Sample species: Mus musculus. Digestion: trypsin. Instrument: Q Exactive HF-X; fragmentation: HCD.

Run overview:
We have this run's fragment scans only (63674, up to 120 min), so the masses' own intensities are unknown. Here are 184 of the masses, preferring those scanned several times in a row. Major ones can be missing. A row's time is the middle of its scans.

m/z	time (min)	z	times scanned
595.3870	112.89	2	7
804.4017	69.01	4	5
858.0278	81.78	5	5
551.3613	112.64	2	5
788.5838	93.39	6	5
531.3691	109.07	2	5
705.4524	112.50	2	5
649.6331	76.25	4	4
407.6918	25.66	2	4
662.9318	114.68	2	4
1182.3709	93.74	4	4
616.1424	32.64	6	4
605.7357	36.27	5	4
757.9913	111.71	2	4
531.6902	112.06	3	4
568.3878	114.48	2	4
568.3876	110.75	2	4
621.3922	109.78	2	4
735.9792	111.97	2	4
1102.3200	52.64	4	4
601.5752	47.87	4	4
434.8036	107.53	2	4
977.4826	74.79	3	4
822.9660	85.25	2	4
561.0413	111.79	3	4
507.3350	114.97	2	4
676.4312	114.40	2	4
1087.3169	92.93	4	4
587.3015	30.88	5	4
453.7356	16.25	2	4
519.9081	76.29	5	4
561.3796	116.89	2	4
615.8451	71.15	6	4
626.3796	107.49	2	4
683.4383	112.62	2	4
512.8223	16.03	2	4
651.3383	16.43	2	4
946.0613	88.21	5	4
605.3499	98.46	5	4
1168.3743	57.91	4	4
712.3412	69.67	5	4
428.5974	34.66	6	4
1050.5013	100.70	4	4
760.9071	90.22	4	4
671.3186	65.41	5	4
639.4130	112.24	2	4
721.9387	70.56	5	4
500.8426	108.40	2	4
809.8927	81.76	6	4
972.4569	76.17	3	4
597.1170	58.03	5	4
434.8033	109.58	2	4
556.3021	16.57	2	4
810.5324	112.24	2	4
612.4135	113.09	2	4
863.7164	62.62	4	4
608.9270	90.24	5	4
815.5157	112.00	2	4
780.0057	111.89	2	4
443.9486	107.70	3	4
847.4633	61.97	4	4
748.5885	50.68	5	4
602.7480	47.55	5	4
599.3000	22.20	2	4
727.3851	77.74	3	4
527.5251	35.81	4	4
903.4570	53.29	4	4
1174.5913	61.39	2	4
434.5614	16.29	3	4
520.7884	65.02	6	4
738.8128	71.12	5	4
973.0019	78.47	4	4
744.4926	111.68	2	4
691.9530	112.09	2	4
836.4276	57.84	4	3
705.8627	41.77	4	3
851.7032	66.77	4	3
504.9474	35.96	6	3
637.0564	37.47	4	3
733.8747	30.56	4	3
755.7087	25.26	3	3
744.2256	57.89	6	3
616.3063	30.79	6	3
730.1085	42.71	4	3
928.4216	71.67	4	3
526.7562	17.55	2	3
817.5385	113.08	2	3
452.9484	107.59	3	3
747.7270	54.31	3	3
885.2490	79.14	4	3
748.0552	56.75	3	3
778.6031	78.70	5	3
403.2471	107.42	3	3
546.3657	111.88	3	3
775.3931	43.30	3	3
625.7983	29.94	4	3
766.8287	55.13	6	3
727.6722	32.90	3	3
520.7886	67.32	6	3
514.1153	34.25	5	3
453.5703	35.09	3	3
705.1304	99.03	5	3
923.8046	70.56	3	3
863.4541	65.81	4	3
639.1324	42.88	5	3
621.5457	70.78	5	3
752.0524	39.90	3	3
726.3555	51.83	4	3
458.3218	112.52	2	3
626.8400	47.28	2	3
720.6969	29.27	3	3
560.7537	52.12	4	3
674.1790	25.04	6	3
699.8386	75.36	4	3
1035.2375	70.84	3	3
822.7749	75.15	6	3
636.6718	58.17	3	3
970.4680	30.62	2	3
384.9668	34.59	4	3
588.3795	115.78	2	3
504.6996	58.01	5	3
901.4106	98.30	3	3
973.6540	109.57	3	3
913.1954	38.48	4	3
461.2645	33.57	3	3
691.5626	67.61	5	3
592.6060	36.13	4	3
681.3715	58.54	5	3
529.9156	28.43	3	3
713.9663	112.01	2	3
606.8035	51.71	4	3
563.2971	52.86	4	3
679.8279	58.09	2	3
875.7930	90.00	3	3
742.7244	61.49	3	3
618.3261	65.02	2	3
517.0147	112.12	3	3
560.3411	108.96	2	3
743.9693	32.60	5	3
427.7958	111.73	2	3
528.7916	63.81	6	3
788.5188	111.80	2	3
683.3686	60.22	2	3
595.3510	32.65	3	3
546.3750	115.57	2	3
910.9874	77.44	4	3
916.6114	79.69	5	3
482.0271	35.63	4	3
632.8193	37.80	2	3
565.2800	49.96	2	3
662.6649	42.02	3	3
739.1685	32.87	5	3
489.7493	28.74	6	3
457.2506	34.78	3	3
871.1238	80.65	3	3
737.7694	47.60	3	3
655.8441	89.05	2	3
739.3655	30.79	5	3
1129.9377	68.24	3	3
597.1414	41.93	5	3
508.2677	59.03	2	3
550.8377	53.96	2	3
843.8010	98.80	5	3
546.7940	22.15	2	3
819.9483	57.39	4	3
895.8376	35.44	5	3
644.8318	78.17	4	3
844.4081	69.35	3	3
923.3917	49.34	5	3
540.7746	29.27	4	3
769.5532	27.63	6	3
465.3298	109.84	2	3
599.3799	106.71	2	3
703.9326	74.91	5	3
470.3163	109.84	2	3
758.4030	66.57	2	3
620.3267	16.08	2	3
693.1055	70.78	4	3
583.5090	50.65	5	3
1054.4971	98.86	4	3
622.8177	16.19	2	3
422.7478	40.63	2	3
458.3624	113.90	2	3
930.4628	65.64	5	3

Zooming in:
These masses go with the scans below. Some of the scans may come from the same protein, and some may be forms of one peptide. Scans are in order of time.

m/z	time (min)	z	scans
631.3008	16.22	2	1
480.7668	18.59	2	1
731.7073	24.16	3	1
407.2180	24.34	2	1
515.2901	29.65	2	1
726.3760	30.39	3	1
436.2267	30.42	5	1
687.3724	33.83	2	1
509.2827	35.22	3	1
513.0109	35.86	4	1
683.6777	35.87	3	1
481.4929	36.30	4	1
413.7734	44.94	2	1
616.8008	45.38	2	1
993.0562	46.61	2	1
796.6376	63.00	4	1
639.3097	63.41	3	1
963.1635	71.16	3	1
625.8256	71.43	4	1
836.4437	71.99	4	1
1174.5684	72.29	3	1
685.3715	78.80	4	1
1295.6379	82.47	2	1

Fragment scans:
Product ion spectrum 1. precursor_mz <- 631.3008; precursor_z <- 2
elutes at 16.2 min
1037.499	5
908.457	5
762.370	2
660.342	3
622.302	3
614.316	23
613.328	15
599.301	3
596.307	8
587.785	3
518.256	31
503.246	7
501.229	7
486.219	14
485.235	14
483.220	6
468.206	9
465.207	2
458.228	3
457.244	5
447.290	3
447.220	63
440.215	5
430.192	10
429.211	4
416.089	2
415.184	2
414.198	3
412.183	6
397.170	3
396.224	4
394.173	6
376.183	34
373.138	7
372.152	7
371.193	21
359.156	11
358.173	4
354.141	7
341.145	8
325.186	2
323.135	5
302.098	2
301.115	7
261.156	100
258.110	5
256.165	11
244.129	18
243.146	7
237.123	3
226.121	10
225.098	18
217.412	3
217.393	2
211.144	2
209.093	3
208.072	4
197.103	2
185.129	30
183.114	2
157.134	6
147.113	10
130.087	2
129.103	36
Labelled peaks: {"129.103": "y1-H2O", "130.087": "y1-NH3", "147.113": "y1", "197.103": "a2", "225.098": "b2", "244.129": "y2-H2O", "354.141": "b3", "587.785": "y10 2+", "660.342": "y6", "908.457": "y8", "1037.499": "y9"}
Top hit: SHETFGNRADK
Chance of being right: 90%
Other possibilities: none

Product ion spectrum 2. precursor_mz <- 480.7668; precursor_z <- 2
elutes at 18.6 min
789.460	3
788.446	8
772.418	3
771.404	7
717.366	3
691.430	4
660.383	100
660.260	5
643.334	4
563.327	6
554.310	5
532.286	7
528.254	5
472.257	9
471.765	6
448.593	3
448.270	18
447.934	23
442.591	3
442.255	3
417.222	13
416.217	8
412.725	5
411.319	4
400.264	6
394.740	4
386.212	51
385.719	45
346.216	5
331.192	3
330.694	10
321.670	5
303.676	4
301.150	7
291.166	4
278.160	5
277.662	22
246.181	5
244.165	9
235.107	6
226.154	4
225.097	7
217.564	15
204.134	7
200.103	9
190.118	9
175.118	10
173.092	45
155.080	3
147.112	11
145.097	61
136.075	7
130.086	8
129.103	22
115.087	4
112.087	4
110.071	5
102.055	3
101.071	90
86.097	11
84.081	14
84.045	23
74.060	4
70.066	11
Labelled peaks: {"70.066": "imm P", "74.060": "a1", "84.045": "imm Q-NH3", "84.081": "imm K-NH3", "101.071": "imm Q", "112.087": "imm R-NH3", "129.103": "y1-H2O", "130.086": "y1-NH3", "136.075": "imm Y", "145.097": "a2", "147.112": "y1", "155.080": "b2-H2O", "173.092": "b2", "200.103": "int. AQ", "226.154": "y2-H2O", "244.165": "y2", "301.150": "b3", "330.694": "y5 2+", "386.212": "y6-NH3 2+", "400.264": "y3", "417.222": "int. PYR", "471.765": "precursor-H2O 2+", "472.257": "precursor-NH3 2+", "563.327": "y4", "660.383": "y5", "717.366": "b6", "771.404": "y6-NH3", "788.446": "y6"}
Top hit: TAQPYRPK
Chance of being right: 99%
Other possibilities: none

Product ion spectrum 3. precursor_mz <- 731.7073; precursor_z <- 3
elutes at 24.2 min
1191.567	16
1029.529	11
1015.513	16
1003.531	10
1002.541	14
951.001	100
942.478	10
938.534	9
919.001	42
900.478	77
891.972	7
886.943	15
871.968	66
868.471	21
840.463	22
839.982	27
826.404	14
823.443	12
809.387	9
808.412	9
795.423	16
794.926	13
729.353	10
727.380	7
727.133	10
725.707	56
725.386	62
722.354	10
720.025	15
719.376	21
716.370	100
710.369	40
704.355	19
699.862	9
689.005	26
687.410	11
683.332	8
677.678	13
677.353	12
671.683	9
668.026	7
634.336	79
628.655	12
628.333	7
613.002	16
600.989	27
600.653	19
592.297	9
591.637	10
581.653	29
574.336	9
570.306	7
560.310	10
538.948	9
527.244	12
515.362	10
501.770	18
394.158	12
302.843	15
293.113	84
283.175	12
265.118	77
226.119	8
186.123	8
Labelled peaks: {"186.123": "int. GK", "265.118": "a2", "283.175": "int. GKP", "293.113": "b2", "394.158": "b3", "501.770": "y9 2+", "515.362": "y4", "600.653": "y18 3+", "600.989": "y18 3+ M+1", "634.336": "y19 3+", "677.353": "y20 3+", "687.410": "y6", "710.369": "precursor-CH4SO 3+", "725.707": "precursor-H2O 3+", "794.926": "y15 2+", "795.423": "y15 2+ M+1", "823.443": "y16 2+", "868.471": "y18-CH4SO 2+", "871.968": "y17 2+", "891.972": "y18-NH3 2+", "900.478": "y18 2+", "919.001": "y19-CH4SO 2+", "938.534": "y9-CH4SO", "942.478": "y19-NH3 2+", "951.001": "y19 2+", "1002.541": "y9", "1015.513": "y20 2+", "1191.567": "b12"}
Top hit: YETGPGGTSRGKPAM(+15.99)GDVLRK
Chance of being right: 90%
Other possibilities: none

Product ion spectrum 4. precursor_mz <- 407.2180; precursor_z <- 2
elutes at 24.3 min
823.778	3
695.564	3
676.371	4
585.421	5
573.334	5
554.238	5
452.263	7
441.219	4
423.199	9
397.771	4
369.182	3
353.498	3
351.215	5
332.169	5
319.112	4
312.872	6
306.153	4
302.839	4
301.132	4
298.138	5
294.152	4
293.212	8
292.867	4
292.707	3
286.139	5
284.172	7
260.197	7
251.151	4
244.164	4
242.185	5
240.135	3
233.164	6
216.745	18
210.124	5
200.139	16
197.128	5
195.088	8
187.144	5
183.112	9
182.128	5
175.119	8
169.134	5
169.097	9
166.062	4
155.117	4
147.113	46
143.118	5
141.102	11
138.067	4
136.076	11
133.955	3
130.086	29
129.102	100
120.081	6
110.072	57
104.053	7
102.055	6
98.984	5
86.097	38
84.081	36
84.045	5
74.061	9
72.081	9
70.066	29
Labelled peaks: {"72.081": "imm V", "84.045": "imm E-H2O", "84.081": "imm K-NH3", "86.097": "imm L/I", "102.055": "imm E", "104.053": "imm M", "110.072": "imm H", "129.102": "y1-H2O", "130.086": "y1-NH3", "147.113": "y1", "195.088": "b2", "242.185": "y2-H2O", "260.197": "y2", "286.139": "int. GVE", "294.152": "b3", "423.199": "b4", "554.238": "b5", "676.371": "y6"}
Top hit: HGVEMLK
Chance of being right: 99%
Other possibilities: none

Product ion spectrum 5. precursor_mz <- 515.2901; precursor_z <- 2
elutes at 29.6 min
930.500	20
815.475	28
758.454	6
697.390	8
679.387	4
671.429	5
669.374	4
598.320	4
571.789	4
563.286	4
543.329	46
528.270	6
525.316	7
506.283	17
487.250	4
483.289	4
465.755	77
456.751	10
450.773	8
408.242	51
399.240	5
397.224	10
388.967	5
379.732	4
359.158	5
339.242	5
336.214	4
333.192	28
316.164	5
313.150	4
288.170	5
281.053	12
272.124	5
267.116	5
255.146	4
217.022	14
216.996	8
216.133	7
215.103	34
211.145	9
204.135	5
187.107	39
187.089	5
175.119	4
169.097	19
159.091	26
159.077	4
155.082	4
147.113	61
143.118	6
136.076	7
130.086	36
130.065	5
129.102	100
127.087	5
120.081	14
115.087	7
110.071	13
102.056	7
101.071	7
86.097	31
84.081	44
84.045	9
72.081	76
Labelled peaks: {"72.081": "imm V", "84.081": "imm K-NH3", "86.097": "imm L/I", "129.102": "y1-H2O", "130.086": "y1-NH3", "147.113": "y1", "159.091": "imm W", "187.107": "a2", "211.145": "int. PI", "215.103": "b2", "216.133": "int. SK", "272.124": "b3", "316.164": "y2-NH3", "333.192": "y2", "336.214": "y5 2+", "359.158": "b4", "379.732": "y6 2+", "397.224": "int. PIW", "399.240": "y7-H2O 2+", "408.242": "y7 2+", "456.751": "y8-H2O 2+", "465.755": "y8 2+", "487.250": "b5", "506.283": "precursor-H2O 2+", "525.316": "y4-H2O", "543.329": "y4", "671.429": "y5", "697.390": "b7", "758.454": "y6", "815.475": "y7", "930.500": "y8"}
Top hit: VDGSKPIWK
Chance of being right: 99%
Other possibilities: none

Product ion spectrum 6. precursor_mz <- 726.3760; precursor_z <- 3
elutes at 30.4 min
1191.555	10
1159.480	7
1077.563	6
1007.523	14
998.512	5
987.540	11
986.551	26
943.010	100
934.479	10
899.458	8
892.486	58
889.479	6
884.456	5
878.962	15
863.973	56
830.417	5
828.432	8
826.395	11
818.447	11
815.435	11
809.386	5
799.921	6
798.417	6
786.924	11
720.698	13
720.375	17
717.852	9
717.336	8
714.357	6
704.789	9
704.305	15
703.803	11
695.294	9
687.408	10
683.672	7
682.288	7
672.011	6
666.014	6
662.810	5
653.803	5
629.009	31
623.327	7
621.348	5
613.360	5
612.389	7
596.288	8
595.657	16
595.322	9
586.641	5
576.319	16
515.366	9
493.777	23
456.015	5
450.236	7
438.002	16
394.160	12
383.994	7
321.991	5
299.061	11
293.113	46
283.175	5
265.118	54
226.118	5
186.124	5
Relative to scan 3, the neutral mass is about 15.99 Da lighter. Recurring here: scan 3's b2, b3, b12, y4 and y6. Shifted by that mass, divided by the ion's charge: scan 3's y9 to 986.551, y9 2+ to 493.777, y15 2+ to 786.924, y16 2+ to 815.435, y17 2+ to 863.973.
Labelled peaks: {"186.124": "int. GK", "265.118": "a2", "283.175": "int. GKP", "293.113": "b2", "394.160": "b3", "493.777": "y9 2+", "515.366": "y4", "595.322": "y18 3+", "595.657": "y18 3+ M+1", "596.288": "b12 2+", "612.389": "y5-H2O", "613.360": "y5-NH3", "629.009": "y19 3+", "687.408": "y6", "720.375": "precursor-H2O 3+", "720.698": "precursor-NH3 3+", "786.924": "y15 2+", "815.435": "y16 2+", "818.447": "y7", "863.973": "y17 2+", "889.479": "y8", "892.486": "y18 2+", "934.479": "y19-NH3 2+", "943.010": "y19 2+", "986.551": "y9", "998.512": "y20-H2O 2+", "1007.523": "y20 2+", "1191.555": "b12"}
Top hit: YETGPGGTSRGKPAMGDVLRK
Chance of being right: 99%
Other possibilities: none

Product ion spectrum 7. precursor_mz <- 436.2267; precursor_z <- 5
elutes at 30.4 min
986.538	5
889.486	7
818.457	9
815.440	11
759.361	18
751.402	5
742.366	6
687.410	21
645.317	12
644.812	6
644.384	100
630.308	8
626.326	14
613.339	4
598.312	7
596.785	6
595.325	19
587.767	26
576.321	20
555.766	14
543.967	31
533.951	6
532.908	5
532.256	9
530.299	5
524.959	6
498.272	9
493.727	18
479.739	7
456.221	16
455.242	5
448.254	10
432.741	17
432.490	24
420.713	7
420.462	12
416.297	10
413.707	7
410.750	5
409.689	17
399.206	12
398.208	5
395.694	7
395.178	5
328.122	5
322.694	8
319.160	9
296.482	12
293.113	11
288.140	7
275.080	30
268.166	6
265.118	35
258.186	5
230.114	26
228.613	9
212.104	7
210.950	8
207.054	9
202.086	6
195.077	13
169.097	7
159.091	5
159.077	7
Same neutral mass as scan 6, at another charge and at about the same time. Recurring here: scan 6's b2, y6, y7, y8, y9, y16 2+ and y18 3+.
Labelled peaks: {"212.104": "int. GPG", "258.186": "y4 2+", "265.118": "a2", "293.113": "b2", "416.297": "y3", "524.959": "y15 3+", "543.967": "y16 3+", "576.321": "y17 3+", "587.767": "b12-NH3 2+", "595.325": "y18 3+", "644.812": "b13 2+", "687.410": "y6", "815.440": "y16 2+", "818.457": "y7", "889.486": "y8", "986.538": "y9"}
Top hit: YETGPGGTSRGKPAMGDVLRK
Chance of being right: 99%
Other possibilities: none

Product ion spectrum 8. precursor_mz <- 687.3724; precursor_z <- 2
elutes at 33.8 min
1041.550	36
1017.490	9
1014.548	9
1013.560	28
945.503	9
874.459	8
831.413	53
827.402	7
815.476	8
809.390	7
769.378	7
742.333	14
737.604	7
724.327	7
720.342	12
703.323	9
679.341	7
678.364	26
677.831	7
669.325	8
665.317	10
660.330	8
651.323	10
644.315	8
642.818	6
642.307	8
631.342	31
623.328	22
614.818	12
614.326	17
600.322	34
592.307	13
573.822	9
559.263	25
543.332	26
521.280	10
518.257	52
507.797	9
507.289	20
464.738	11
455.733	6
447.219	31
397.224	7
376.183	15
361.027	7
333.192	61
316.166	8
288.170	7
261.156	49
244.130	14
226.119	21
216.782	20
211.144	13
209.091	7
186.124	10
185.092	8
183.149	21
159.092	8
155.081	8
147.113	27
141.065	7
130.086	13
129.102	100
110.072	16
Relative to scan 5, this peptide measures about 344.16 Da heavier. The peaks in common include that scan's y1, y2, y4 and y7. Shifted by that mass: that scan's b2 to 559.263 (b5 here), b4 to 703.323 (b7 here), b5 to 831.413 (b8 here), b7 to 1041.550 (b10 here).
Labelled peaks: {"129.102": "y1-H2O", "130.086": "y1-NH3", "147.113": "y1", "159.092": "imm W", "316.166": "y2-NH3", "333.192": "y2", "397.224": "int. PIW", "455.733": "b9-H2O 2+", "464.738": "b9 2+", "521.280": "b10 2+", "543.332": "y4", "559.263": "b5", "614.326": "b11 2+", "678.364": "precursor-H2O 2+", "703.323": "b7", "815.476": "y7", "831.413": "b8", "1013.560": "a10", "1041.550": "b10"}
Top hit: GMRVDGSKPIWK
Chance of being right: 99%
Other possibilities: none

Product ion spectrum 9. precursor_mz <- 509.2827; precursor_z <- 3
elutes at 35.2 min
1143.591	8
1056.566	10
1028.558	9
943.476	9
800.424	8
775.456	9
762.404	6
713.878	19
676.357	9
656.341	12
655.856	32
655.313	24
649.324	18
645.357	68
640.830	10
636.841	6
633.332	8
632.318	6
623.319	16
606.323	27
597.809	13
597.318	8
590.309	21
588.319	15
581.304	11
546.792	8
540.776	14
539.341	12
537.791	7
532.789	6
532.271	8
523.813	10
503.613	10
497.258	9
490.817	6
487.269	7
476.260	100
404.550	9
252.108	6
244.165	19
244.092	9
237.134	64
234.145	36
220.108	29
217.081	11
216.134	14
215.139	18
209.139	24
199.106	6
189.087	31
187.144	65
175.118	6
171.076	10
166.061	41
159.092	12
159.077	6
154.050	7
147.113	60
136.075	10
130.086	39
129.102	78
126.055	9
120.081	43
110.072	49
Labelled peaks: {"110.072": "imm H", "129.102": "y1-H2O", "130.086": "y1-NH3", "147.113": "y1", "209.139": "a2", "216.134": "y2-H2O", "234.145": "y2", "237.134": "b2", "476.260": "y12 3+", "523.813": "y9 2+", "537.791": "b9-H2O 2+", "546.792": "b9 2+", "581.304": "b10-H2O 2+", "590.309": "b10 2+", "636.841": "y11-NH3 2+", "645.357": "y11 2+", "713.878": "y12 2+"}
Top hit: VHNEITRELSISK
Chance of being right: 99%
Other possibilities: none

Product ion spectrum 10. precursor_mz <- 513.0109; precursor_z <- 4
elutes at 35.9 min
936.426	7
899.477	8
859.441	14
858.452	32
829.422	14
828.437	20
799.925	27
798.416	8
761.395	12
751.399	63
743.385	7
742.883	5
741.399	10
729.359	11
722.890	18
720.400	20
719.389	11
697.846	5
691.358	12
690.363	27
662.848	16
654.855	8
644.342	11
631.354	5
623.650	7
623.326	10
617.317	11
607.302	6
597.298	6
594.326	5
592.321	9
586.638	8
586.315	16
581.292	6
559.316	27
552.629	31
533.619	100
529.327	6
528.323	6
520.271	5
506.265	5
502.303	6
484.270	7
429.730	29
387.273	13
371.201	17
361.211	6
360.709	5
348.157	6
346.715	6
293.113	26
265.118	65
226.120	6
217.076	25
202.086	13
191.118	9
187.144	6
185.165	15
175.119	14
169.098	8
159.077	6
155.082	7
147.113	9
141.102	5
Relative to scan 7, the neutral mass is about 128.08 Da lighter. Recurring here: that scan's b2. Moved by the same mass, divided by the ion's charge: scan 7's y6 to 559.316 (y5 here), y7 to 690.363 (y6 here), y8 to 761.395 (y7 here), y9 to 858.452 (y8 here), y16 2+ to 751.399 (y15 2+ here).
Labelled peaks: {"141.102": "int. PA-CO", "155.082": "int. GP", "159.077": "int. TG", "169.098": "int. PA", "175.119": "y1", "265.118": "a2", "293.113": "b2", "387.273": "y3", "429.730": "y8 2+", "502.303": "y4", "533.619": "y16 3+", "552.629": "y17 3+", "559.316": "y5", "586.315": "y18 3+", "690.363": "y6", "722.890": "y14 2+", "742.883": "y15-NH3 2+", "743.385": "y7-H2O", "751.399": "y15 2+", "761.395": "y7", "799.925": "y16 2+", "828.437": "y17 2+", "858.452": "y8"}
Top hit: YETGPGGTSRGKPAMGDVLR
Chance of being right: 99%
Other possibilities: none

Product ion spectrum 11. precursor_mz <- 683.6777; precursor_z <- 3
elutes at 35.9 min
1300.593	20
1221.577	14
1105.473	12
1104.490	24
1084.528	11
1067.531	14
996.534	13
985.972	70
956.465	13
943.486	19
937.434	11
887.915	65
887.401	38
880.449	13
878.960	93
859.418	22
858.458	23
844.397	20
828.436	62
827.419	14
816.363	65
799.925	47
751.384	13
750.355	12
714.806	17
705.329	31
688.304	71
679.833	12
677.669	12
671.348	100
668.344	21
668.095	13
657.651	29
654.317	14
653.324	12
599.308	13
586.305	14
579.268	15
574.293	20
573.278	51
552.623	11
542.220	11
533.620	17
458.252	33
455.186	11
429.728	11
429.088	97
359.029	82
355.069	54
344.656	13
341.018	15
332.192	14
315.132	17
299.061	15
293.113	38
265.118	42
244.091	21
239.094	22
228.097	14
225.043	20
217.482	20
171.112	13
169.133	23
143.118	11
The same neutral mass as scan 10, at another charge and at about the same time. The peaks in common include scan 10's b2, y8, y8 2+, y16 2+, y17 2+, y17 3+ and y18 3+.
Labelled peaks: {"265.118": "a2", "293.113": "b2", "429.728": "y8 2+", "552.623": "y17 3+", "586.305": "y18 3+", "677.669": "precursor-H2O 3+", "799.925": "y16 2+", "828.436": "y17 2+", "858.458": "y8", "878.960": "y18 2+", "943.486": "y19 2+"}
Top hit: YETGPGGTSRGKPAMGDVLR
Chance of being right: 90%
Other possibilities: none

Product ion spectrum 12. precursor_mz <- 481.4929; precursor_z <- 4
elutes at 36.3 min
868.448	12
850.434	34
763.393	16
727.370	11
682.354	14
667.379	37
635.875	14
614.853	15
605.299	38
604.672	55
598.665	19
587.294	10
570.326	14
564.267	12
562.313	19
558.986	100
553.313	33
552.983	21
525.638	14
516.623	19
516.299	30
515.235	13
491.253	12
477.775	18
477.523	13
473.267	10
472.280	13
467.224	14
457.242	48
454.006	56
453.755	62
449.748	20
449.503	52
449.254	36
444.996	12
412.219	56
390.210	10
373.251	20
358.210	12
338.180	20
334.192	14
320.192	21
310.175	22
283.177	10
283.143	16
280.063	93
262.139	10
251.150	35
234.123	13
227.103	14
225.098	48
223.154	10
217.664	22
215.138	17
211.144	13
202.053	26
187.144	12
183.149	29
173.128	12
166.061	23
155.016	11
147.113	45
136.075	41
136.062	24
Labelled peaks: {"136.075": "imm Y", "147.113": "y1", "225.098": "b2", "310.175": "y2", "334.192": "y5 2+", "338.180": "b3", "358.210": "int. PIF", "457.242": "y3", "467.224": "b4", "564.267": "b10 2+", "570.326": "y4", "667.379": "y5"}
Top hit: SHLESTTKDQEPIFYK
Chance of being right: 99%
Other possibilities: none

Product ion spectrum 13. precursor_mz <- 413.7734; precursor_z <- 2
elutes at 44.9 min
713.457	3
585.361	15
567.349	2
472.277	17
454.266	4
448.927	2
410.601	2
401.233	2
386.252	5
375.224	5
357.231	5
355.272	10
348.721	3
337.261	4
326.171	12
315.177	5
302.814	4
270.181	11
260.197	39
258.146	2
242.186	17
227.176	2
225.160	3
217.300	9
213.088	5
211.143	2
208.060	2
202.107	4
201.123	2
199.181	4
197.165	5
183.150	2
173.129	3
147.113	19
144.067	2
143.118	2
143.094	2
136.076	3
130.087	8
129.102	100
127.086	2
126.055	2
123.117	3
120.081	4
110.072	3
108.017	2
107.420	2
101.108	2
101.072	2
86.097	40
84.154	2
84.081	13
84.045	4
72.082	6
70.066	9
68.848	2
Labelled peaks: {"70.066": "imm P", "84.081": "imm K-NH3", "86.097": "imm L/I", "101.108": "imm K", "129.102": "y1-H2O", "130.087": "y1-NH3", "147.113": "y1", "183.150": "int. LP-CO", "211.143": "int. LP", "213.088": "int. PD", "225.160": "b2-NH3", "242.186": "b2", "260.197": "y2", "326.171": "int. LPD", "337.261": "b3-H2O", "348.721": "y6-NH3 2+", "355.272": "b3", "357.231": "y6 2+", "375.224": "y3", "454.266": "y4-H2O", "472.277": "y4", "567.349": "b5", "585.361": "y5", "713.457": "y6"}
Top hit: LKLPDLK
Chance of being right: 99%
Other possibilities: none

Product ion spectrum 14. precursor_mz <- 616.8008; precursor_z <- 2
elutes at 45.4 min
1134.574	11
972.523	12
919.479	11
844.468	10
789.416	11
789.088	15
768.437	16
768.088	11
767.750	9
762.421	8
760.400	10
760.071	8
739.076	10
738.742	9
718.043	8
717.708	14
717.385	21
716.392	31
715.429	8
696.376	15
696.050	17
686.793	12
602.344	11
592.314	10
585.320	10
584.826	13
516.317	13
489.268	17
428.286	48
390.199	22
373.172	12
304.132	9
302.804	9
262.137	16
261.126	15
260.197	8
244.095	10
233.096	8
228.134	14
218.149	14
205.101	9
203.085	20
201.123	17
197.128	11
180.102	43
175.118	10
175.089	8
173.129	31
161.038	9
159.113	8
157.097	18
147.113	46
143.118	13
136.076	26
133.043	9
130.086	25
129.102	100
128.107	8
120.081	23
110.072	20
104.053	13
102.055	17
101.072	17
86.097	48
Labelled peaks: {"86.097": "imm L/I", "101.072": "imm Q", "102.055": "imm E", "129.102": "y1-H2O", "130.086": "y1-NH3", "133.043": "a2", "147.113": "y1", "161.038": "b2", "262.137": "y2", "373.172": "y3-NH3", "390.199": "y3", "489.268": "y4", "585.320": "y5-NH3", "602.344": "y5", "716.392": "y6"}
Top hit: GCENLNLVQDK
Chance of being right: 99%
Other possibilities: none

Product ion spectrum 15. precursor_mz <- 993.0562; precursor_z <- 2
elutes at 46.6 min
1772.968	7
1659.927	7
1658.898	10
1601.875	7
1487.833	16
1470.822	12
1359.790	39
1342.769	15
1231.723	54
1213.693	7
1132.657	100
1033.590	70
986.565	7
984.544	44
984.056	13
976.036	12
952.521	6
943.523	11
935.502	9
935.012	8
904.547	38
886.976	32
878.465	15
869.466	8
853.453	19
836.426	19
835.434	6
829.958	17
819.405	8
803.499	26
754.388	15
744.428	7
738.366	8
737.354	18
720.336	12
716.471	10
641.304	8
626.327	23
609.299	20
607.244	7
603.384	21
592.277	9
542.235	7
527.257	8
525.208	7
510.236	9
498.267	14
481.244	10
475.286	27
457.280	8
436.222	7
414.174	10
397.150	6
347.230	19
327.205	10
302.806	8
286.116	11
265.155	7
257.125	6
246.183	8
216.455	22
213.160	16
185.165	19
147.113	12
Labelled peaks: {"147.113": "y1", "185.165": "a2", "213.160": "b2", "246.183": "y2", "257.125": "int. QQ", "286.116": "int. NGN", "327.205": "b3", "347.230": "y3", "414.174": "int. NGNQ", "457.280": "y4-H2O", "475.286": "y4", "481.244": "b5-NH3", "498.267": "b5", "603.384": "y5", "609.299": "b6-NH3", "626.327": "b6", "716.471": "y6", "737.354": "b7-NH3", "744.428": "y13 2+", "754.388": "b7", "803.499": "y7", "829.958": "y15 2+", "835.434": "b8-H2O", "836.426": "b8-NH3", "853.453": "b8", "878.465": "y16-NH3 2+", "886.976": "y16 2+", "904.547": "y8", "935.012": "y17-NH3 2+", "935.502": "b9-NH3", "943.523": "y17 2+", "952.521": "b9", "984.056": "precursor-H2O 2+", "984.544": "precursor-NH3 2+", "1033.590": "y9", "1132.657": "y10", "1231.723": "y11", "1342.769": "y12-NH3", "1359.790": "y12", "1470.822": "y13-NH3", "1487.833": "y13", "1601.875": "y14", "1658.898": "y15", "1772.968": "y16"}
Top hit: VLNGNQQVVETSLKQTVK
Chance of being right: 99%
Other possibilities: none

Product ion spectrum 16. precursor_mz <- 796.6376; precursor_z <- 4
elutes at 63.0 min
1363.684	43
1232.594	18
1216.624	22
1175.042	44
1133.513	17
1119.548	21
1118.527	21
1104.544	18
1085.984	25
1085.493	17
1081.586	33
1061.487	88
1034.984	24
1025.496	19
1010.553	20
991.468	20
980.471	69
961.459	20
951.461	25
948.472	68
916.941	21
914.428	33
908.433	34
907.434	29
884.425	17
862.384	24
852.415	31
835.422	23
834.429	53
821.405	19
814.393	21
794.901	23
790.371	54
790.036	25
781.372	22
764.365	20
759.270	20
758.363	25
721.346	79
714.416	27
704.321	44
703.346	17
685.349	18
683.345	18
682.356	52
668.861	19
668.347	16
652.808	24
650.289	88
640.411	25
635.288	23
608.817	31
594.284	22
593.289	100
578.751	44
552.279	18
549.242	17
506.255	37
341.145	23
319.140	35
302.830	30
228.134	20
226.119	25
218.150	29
Labelled peaks: {"226.119": "int. PQ", "228.134": "int. LN", "341.145": "int. PQD", "506.255": "y5", "549.242": "b4", "552.279": "b9 2+", "593.289": "y6", "608.817": "b10 2+", "650.289": "b5", "682.356": "b11 2+", "703.346": "y7-H2O", "704.321": "y7-NH3", "714.416": "int. PDKIIF", "721.346": "y7", "794.901": "b13 2+", "821.405": "b21 3+", "834.429": "y8", "852.415": "b14 2+", "908.433": "b15-NH3 2+", "916.941": "b15 2+", "948.472": "y9", "951.461": "b16-H2O 2+", "1061.487": "b18 2+", "1175.042": "b20 2+", "1216.624": "b10", "1363.684": "b11"}
Top hit: RNDYTPDKIIFPQDESSDLNLQSGNSTK at M+1
Chance of being right: 99%
Other possibilities: none

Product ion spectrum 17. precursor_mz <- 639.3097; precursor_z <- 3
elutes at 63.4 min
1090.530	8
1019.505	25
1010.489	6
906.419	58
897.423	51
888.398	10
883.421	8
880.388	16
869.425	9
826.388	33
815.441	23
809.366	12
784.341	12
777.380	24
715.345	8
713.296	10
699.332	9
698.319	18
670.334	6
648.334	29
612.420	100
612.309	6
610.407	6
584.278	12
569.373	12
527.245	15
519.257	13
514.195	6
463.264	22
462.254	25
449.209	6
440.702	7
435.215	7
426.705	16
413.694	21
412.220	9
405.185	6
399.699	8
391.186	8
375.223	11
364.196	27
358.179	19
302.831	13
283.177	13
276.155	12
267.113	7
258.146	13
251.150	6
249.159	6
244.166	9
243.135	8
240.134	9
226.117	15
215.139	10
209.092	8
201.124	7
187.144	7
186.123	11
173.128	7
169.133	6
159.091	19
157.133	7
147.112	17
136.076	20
Labelled peaks: {"147.112": "y1", "159.091": "imm W", "215.139": "int. IE-CO", "243.135": "int. IE", "258.146": "y2-H2O", "276.155": "y2", "375.223": "y3", "405.185": "b7-NH3 2+", "413.694": "b7 2+", "440.702": "b8-NH3 2+", "449.209": "b8 2+", "462.254": "y4", "584.278": "b5", "648.334": "y5", "670.334": "a6", "698.319": "b6", "777.380": "y6", "809.366": "b7-NH3", "826.388": "b7", "869.425": "a8", "880.388": "b8-NH3", "888.398": "y7-H2O", "897.423": "b8", "906.419": "y7", "1010.489": "b9", "1019.505": "y8", "1090.530": "y9"}
Top hit: LGEHFNQAIEEWSVEK
Chance of being right: 99%
Other possibilities: none

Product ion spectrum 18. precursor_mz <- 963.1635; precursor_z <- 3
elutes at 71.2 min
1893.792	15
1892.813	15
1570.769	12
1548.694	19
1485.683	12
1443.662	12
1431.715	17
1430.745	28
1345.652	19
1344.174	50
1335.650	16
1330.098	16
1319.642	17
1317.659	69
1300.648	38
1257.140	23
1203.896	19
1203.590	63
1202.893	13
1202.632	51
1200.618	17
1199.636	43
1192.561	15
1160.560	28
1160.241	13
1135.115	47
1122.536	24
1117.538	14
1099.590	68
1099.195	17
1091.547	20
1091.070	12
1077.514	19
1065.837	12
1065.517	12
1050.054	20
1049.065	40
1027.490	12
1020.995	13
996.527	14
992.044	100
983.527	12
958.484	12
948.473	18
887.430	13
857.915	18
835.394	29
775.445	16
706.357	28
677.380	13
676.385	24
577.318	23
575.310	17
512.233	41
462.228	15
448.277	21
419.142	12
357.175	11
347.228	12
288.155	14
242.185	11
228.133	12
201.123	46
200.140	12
Labelled peaks: {"200.140": "int. QV-CO", "201.123": "b2", "228.133": "int. QV", "242.185": "y2-H2O", "288.155": "b3", "347.228": "y3", "357.175": "b4-H2O", "419.142": "int. SSDE", "448.277": "y4", "577.318": "y5", "676.385": "y6", "983.527": "y18-NH3 2+", "992.044": "y18 2+", "1049.065": "y19 2+", "1091.070": "y20-NH3 2+", "1099.590": "y20 2+", "1135.115": "y21 2+", "1199.636": "y22 2+", "1202.632": "y11", "1257.140": "y23 2+", "1300.648": "y24 2+", "1317.659": "y12", "1335.650": "y25-NH3 2+", "1344.174": "y25 2+", "1430.745": "y13"}
Top hit: SLSSDEATNPISRVLN(+0.98)GNQQVVETSLK
Chance of being right: 98%
Other possibilities: none

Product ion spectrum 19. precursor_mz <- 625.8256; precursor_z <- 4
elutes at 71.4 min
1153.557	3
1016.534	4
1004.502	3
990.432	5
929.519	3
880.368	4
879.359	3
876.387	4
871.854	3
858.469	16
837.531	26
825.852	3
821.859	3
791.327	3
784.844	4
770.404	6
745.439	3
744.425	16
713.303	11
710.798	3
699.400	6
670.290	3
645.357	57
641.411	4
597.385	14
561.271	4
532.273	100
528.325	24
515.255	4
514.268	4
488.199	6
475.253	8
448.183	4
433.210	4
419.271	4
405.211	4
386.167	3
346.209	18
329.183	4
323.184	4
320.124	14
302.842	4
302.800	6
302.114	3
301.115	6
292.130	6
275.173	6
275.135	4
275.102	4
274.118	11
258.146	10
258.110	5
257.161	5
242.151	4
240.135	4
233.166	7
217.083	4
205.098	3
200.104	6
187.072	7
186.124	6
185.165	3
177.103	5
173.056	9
Labelled peaks: {"217.083": "a2", "419.271": "y7 2+", "488.199": "b4", "528.325": "y4", "641.411": "y5", "699.400": "y12 2+", "713.303": "b6", "837.531": "y7", "876.387": "b7", "990.432": "b8"}
Top hit: DEKDPQYNLFGQDLPVIPQRK
Chance of being right: 90%
Other possibilities: none

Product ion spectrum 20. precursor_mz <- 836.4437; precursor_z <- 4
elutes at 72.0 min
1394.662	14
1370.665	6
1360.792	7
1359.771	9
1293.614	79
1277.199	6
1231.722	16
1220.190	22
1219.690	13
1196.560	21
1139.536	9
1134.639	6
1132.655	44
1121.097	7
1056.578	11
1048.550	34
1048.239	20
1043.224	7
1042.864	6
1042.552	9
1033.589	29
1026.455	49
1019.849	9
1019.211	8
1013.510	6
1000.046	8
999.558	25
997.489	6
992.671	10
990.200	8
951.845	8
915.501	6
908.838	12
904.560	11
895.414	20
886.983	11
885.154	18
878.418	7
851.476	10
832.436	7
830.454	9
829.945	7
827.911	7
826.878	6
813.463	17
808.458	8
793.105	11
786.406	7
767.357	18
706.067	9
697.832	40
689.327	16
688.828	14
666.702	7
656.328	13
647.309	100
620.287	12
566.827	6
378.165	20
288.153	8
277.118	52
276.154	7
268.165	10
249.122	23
Against scan 15, this peptide measures about 1357.65 Da heavier. The peaks in common include that scan's y8, y9, y10, y11, y12, y15 2+ and y16 2+.
Labelled peaks: {"288.153": "b3", "566.827": "y10 2+", "813.463": "y22 3+", "829.945": "y15 2+", "830.454": "y15 2+ M+1", "851.476": "y23 3+", "885.154": "y24 3+", "886.983": "y16 2+", "904.560": "y8", "908.838": "y25 3+", "951.845": "y26 3+", "990.200": "y27 3+", "1019.211": "y28 3+", "1033.589": "y9", "1132.655": "y10", "1219.690": "y22 2+", "1220.190": "y22 2+ M+1", "1231.722": "y11", "1359.771": "y12", "1370.665": "b26 2+"}
Top hit: SLSSDEATNPISRVLNGNQQVVETSLKQTVK
Chance of being right: 99%
Other possibilities: none
Further peaks fit a co-eluting peptide: FETPGIMQFTNEEK/2 at m/z 835.89, with y2 276.154, b2 277.118, b3 378.165, y5 620.287, y6 767.357, y7 895.414, y8 1026.455, y9 1139.536, y10 1196.560, y11 1293.614, y12 1394.662

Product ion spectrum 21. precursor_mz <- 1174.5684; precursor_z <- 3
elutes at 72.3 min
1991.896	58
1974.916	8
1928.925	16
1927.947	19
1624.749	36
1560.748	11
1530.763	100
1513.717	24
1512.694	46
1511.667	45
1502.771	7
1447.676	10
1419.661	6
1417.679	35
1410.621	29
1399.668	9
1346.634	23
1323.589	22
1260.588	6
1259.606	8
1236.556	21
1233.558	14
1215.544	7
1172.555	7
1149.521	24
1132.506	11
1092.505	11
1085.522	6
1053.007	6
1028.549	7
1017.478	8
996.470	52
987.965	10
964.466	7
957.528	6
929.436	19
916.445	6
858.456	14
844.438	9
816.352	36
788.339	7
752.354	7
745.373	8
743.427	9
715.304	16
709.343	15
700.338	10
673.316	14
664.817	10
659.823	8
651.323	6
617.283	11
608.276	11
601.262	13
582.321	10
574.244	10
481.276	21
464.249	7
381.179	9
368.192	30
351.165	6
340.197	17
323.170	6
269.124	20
Labelled peaks: {"269.124": "int. PNG", "368.192": "int. PNGV", "381.179": "y3", "481.276": "int. PNGVI", "574.244": "b6", "582.321": "int. PNGVIT", "601.262": "y5", "608.276": "b12-H2O 2+", "617.283": "b12 2+", "664.817": "b13-H2O 2+", "673.316": "b7", "700.338": "b14-H2O 2+", "709.343": "b14 2+", "715.304": "y6", "752.354": "y7-CH4SO", "788.339": "b8", "816.352": "y7", "916.445": "b9", "929.436": "y8", "964.466": "y19-CH4SO 2+", "987.965": "y19-NH3 2+", "996.470": "y19 2+", "1017.478": "b10", "1053.007": "y20 2+", "1085.522": "y10-CH4SO", "1092.505": "y9", "1132.506": "b11", "1149.521": "y10", "1172.555": "y11-CH4SO", "1215.544": "b12-H2O", "1233.558": "b12", "1236.556": "y11", "1323.589": "y12", "1346.634": "b13", "1399.668": "b14-H2O", "1410.621": "y13", "1417.679": "b14", "1447.676": "y14-CH4SO", "1502.771": "a15", "1511.667": "y14", "1513.717": "b15-NH3", "1530.763": "b15", "1560.748": "y15-CH4SO", "1624.749": "y15", "1927.947": "y19-CH4SO", "1974.916": "y19-NH3"}
Top hit: SGETQAVDKTDTIAIPNGVITSSSGYITNGYM(+15.99)SK
Chance of being right: 99%
Other possibilities: none

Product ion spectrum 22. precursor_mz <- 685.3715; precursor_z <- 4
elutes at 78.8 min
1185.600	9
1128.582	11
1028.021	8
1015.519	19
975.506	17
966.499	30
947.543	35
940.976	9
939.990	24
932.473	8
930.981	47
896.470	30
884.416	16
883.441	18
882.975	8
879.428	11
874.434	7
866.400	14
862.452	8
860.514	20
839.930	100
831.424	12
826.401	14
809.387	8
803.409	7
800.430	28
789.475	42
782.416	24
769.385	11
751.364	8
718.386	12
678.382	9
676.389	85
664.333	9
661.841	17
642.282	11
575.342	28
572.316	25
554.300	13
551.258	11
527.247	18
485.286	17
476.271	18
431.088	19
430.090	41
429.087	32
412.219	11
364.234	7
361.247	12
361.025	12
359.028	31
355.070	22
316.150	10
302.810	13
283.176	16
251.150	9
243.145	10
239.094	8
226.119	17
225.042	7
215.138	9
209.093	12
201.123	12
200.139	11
Labelled peaks: {"201.123": "int. SL", "215.138": "int. LT", "243.145": "b4 2+", "251.150": "int. HL", "316.150": "int. SLD", "361.247": "y3", "476.271": "y4", "485.286": "b4", "554.300": "b5-H2O", "572.316": "b5", "575.342": "y5", "661.841": "b12 2+", "676.389": "y6", "718.386": "b13 2+", "782.416": "b14 2+", "789.475": "y7", "800.430": "b7", "831.424": "b15-NH3 2+", "839.930": "b15 2+", "860.514": "y8", "896.470": "b16 2+", "930.981": "b17-H2O 2+", "939.990": "b17 2+", "947.543": "y9", "966.499": "b18-H2O 2+", "975.506": "b18 2+", "1015.519": "b9"}
Top hit: RSLQSLDSQIGHLQDLSALTVDTLK
Chance of being right: 99%
Other possibilities: none

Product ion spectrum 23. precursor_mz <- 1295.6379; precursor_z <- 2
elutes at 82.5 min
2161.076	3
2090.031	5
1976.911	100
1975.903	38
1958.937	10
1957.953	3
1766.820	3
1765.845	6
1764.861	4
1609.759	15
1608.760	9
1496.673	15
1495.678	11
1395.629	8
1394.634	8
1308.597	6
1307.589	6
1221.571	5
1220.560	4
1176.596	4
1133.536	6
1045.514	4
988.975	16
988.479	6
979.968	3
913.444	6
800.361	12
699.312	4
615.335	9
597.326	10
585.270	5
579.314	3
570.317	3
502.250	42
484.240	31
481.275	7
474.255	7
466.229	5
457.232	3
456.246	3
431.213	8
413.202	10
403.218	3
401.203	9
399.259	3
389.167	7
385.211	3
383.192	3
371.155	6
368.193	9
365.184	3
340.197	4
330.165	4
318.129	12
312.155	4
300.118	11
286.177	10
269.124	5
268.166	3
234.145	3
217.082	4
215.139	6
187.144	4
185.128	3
Labelled peaks: {"185.128": "int. IA", "187.144": "int. TI-CO", "215.139": "int. TI", "217.082": "b2", "234.145": "y2", "268.166": "int. TIA-H2O", "269.124": "int. PNG", "286.177": "int. TIA", "300.118": "b3-H2O", "312.155": "int. DTI-H2O", "318.129": "b3", "330.165": "int. DTI", "365.184": "y3", "368.193": "int. PNGV", "399.259": "int. TIAI", "401.203": "int. DTIA", "403.218": "a4", "413.202": "b4-H2O", "431.213": "b4", "474.255": "a5", "481.275": "int. PNGVI", "484.240": "b5-H2O", "502.250": "b5", "585.270": "y5", "597.326": "b6-H2O", "615.335": "b6", "699.312": "y6", "800.361": "y7", "913.444": "y8", "979.968": "y19-NH3 2+", "988.479": "y19 2+", "1133.536": "y10", "1220.560": "y11", "1221.571": "y11 M+1", "1307.589": "y12", "1308.597": "y12 M+1", "1394.634": "y13", "1395.629": "y13 M+1", "1495.678": "y14", "1496.673": "y14 M+1", "1608.760": "y15", "1609.759": "y15 M+1", "1764.861": "y17"}
Top hit: TDTIAIPNGVITSSSGYITNGYMSK
Chance of being right: 99%
Other possibilities: none

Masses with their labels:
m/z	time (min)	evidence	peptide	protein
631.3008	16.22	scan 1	SHETFGNRADK	Trpm7
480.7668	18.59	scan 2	TAQPYRPK	Trpm7
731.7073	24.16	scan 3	YETGPGGTSRGKPAM(+15.99)GDVLRK	Nufip2
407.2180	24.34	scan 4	HGVEMLK	Trpm7
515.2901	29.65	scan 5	VDGSKPIWK	Nufip2
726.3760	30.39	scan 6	YETGPGGTSRGKPAMGDVLRK	Nufip2
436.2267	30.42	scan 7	YETGPGGTSRGKPAMGDVLRK	Nufip2
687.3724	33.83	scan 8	GMRVDGSKPIWK	Nufip2
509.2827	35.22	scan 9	VHNEITRELSISK	Trpm7
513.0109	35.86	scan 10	YETGPGGTSRGKPAMGDVLR	Nufip2
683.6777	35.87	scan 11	YETGPGGTSRGKPAMGDVLR	Nufip2
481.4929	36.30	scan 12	SHLESTTKDQEPIFYK	Trpm7
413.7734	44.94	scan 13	LKLPDLK	Trpm7
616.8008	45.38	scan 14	GCENLNLVQDK	Nufip2
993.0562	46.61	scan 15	VLNGNQQVVETSLKQTVK	Nufip2
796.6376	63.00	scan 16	RNDYTPDKIIFPQDESSDLNLQSGNSTK at M+1	Trpm7
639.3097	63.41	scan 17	LGEHFNQAIEEWSVEK	Trpm7
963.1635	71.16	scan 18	SLSSDEATNPISRVLN(+0.98)GNQQVVETSLK	Nufip2
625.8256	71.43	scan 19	DEKDPQYNLFGQDLPVIPQRK	Trpm7
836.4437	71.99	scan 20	SLSSDEATNPISRVLNGNQQVVETSLKQTVK	Nufip2
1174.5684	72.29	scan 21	SGETQAVDKTDTIAIPNGVITSSSGYITNGYM(+15.99)SK	Nufip2
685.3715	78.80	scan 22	RSLQSLDSQIGHLQDLSALTVDTLK	Trpm7
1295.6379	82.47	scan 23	TDTIAIPNGVITSSSGYITNGYMSK	Nufip2

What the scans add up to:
- Scans 1, 2, 4, 9, 12, 13, 16, 17, 19 and 22: 10 peptides of Transient receptor potential cation channel subfamily M member 7 (Trpm7, Q923J1). These scans cover residues 67-82, 561-571, 583-590, 1223-1247, 1260-1272, 1320-1340, 1369-1375, 1412-1427 and 1817-1851 of its 1863 residues.
- Scans 3, 5, 6, 7, 8, 10, 11, 14, 15, 18, 20, 21 and 23: 10 peptides of FMR1-interacting protein NUFIP2 (Nufip2, Q5F2E7). These scans cover residues 111-141, 173-206, 234-244 and 270-302 of its 692 residues.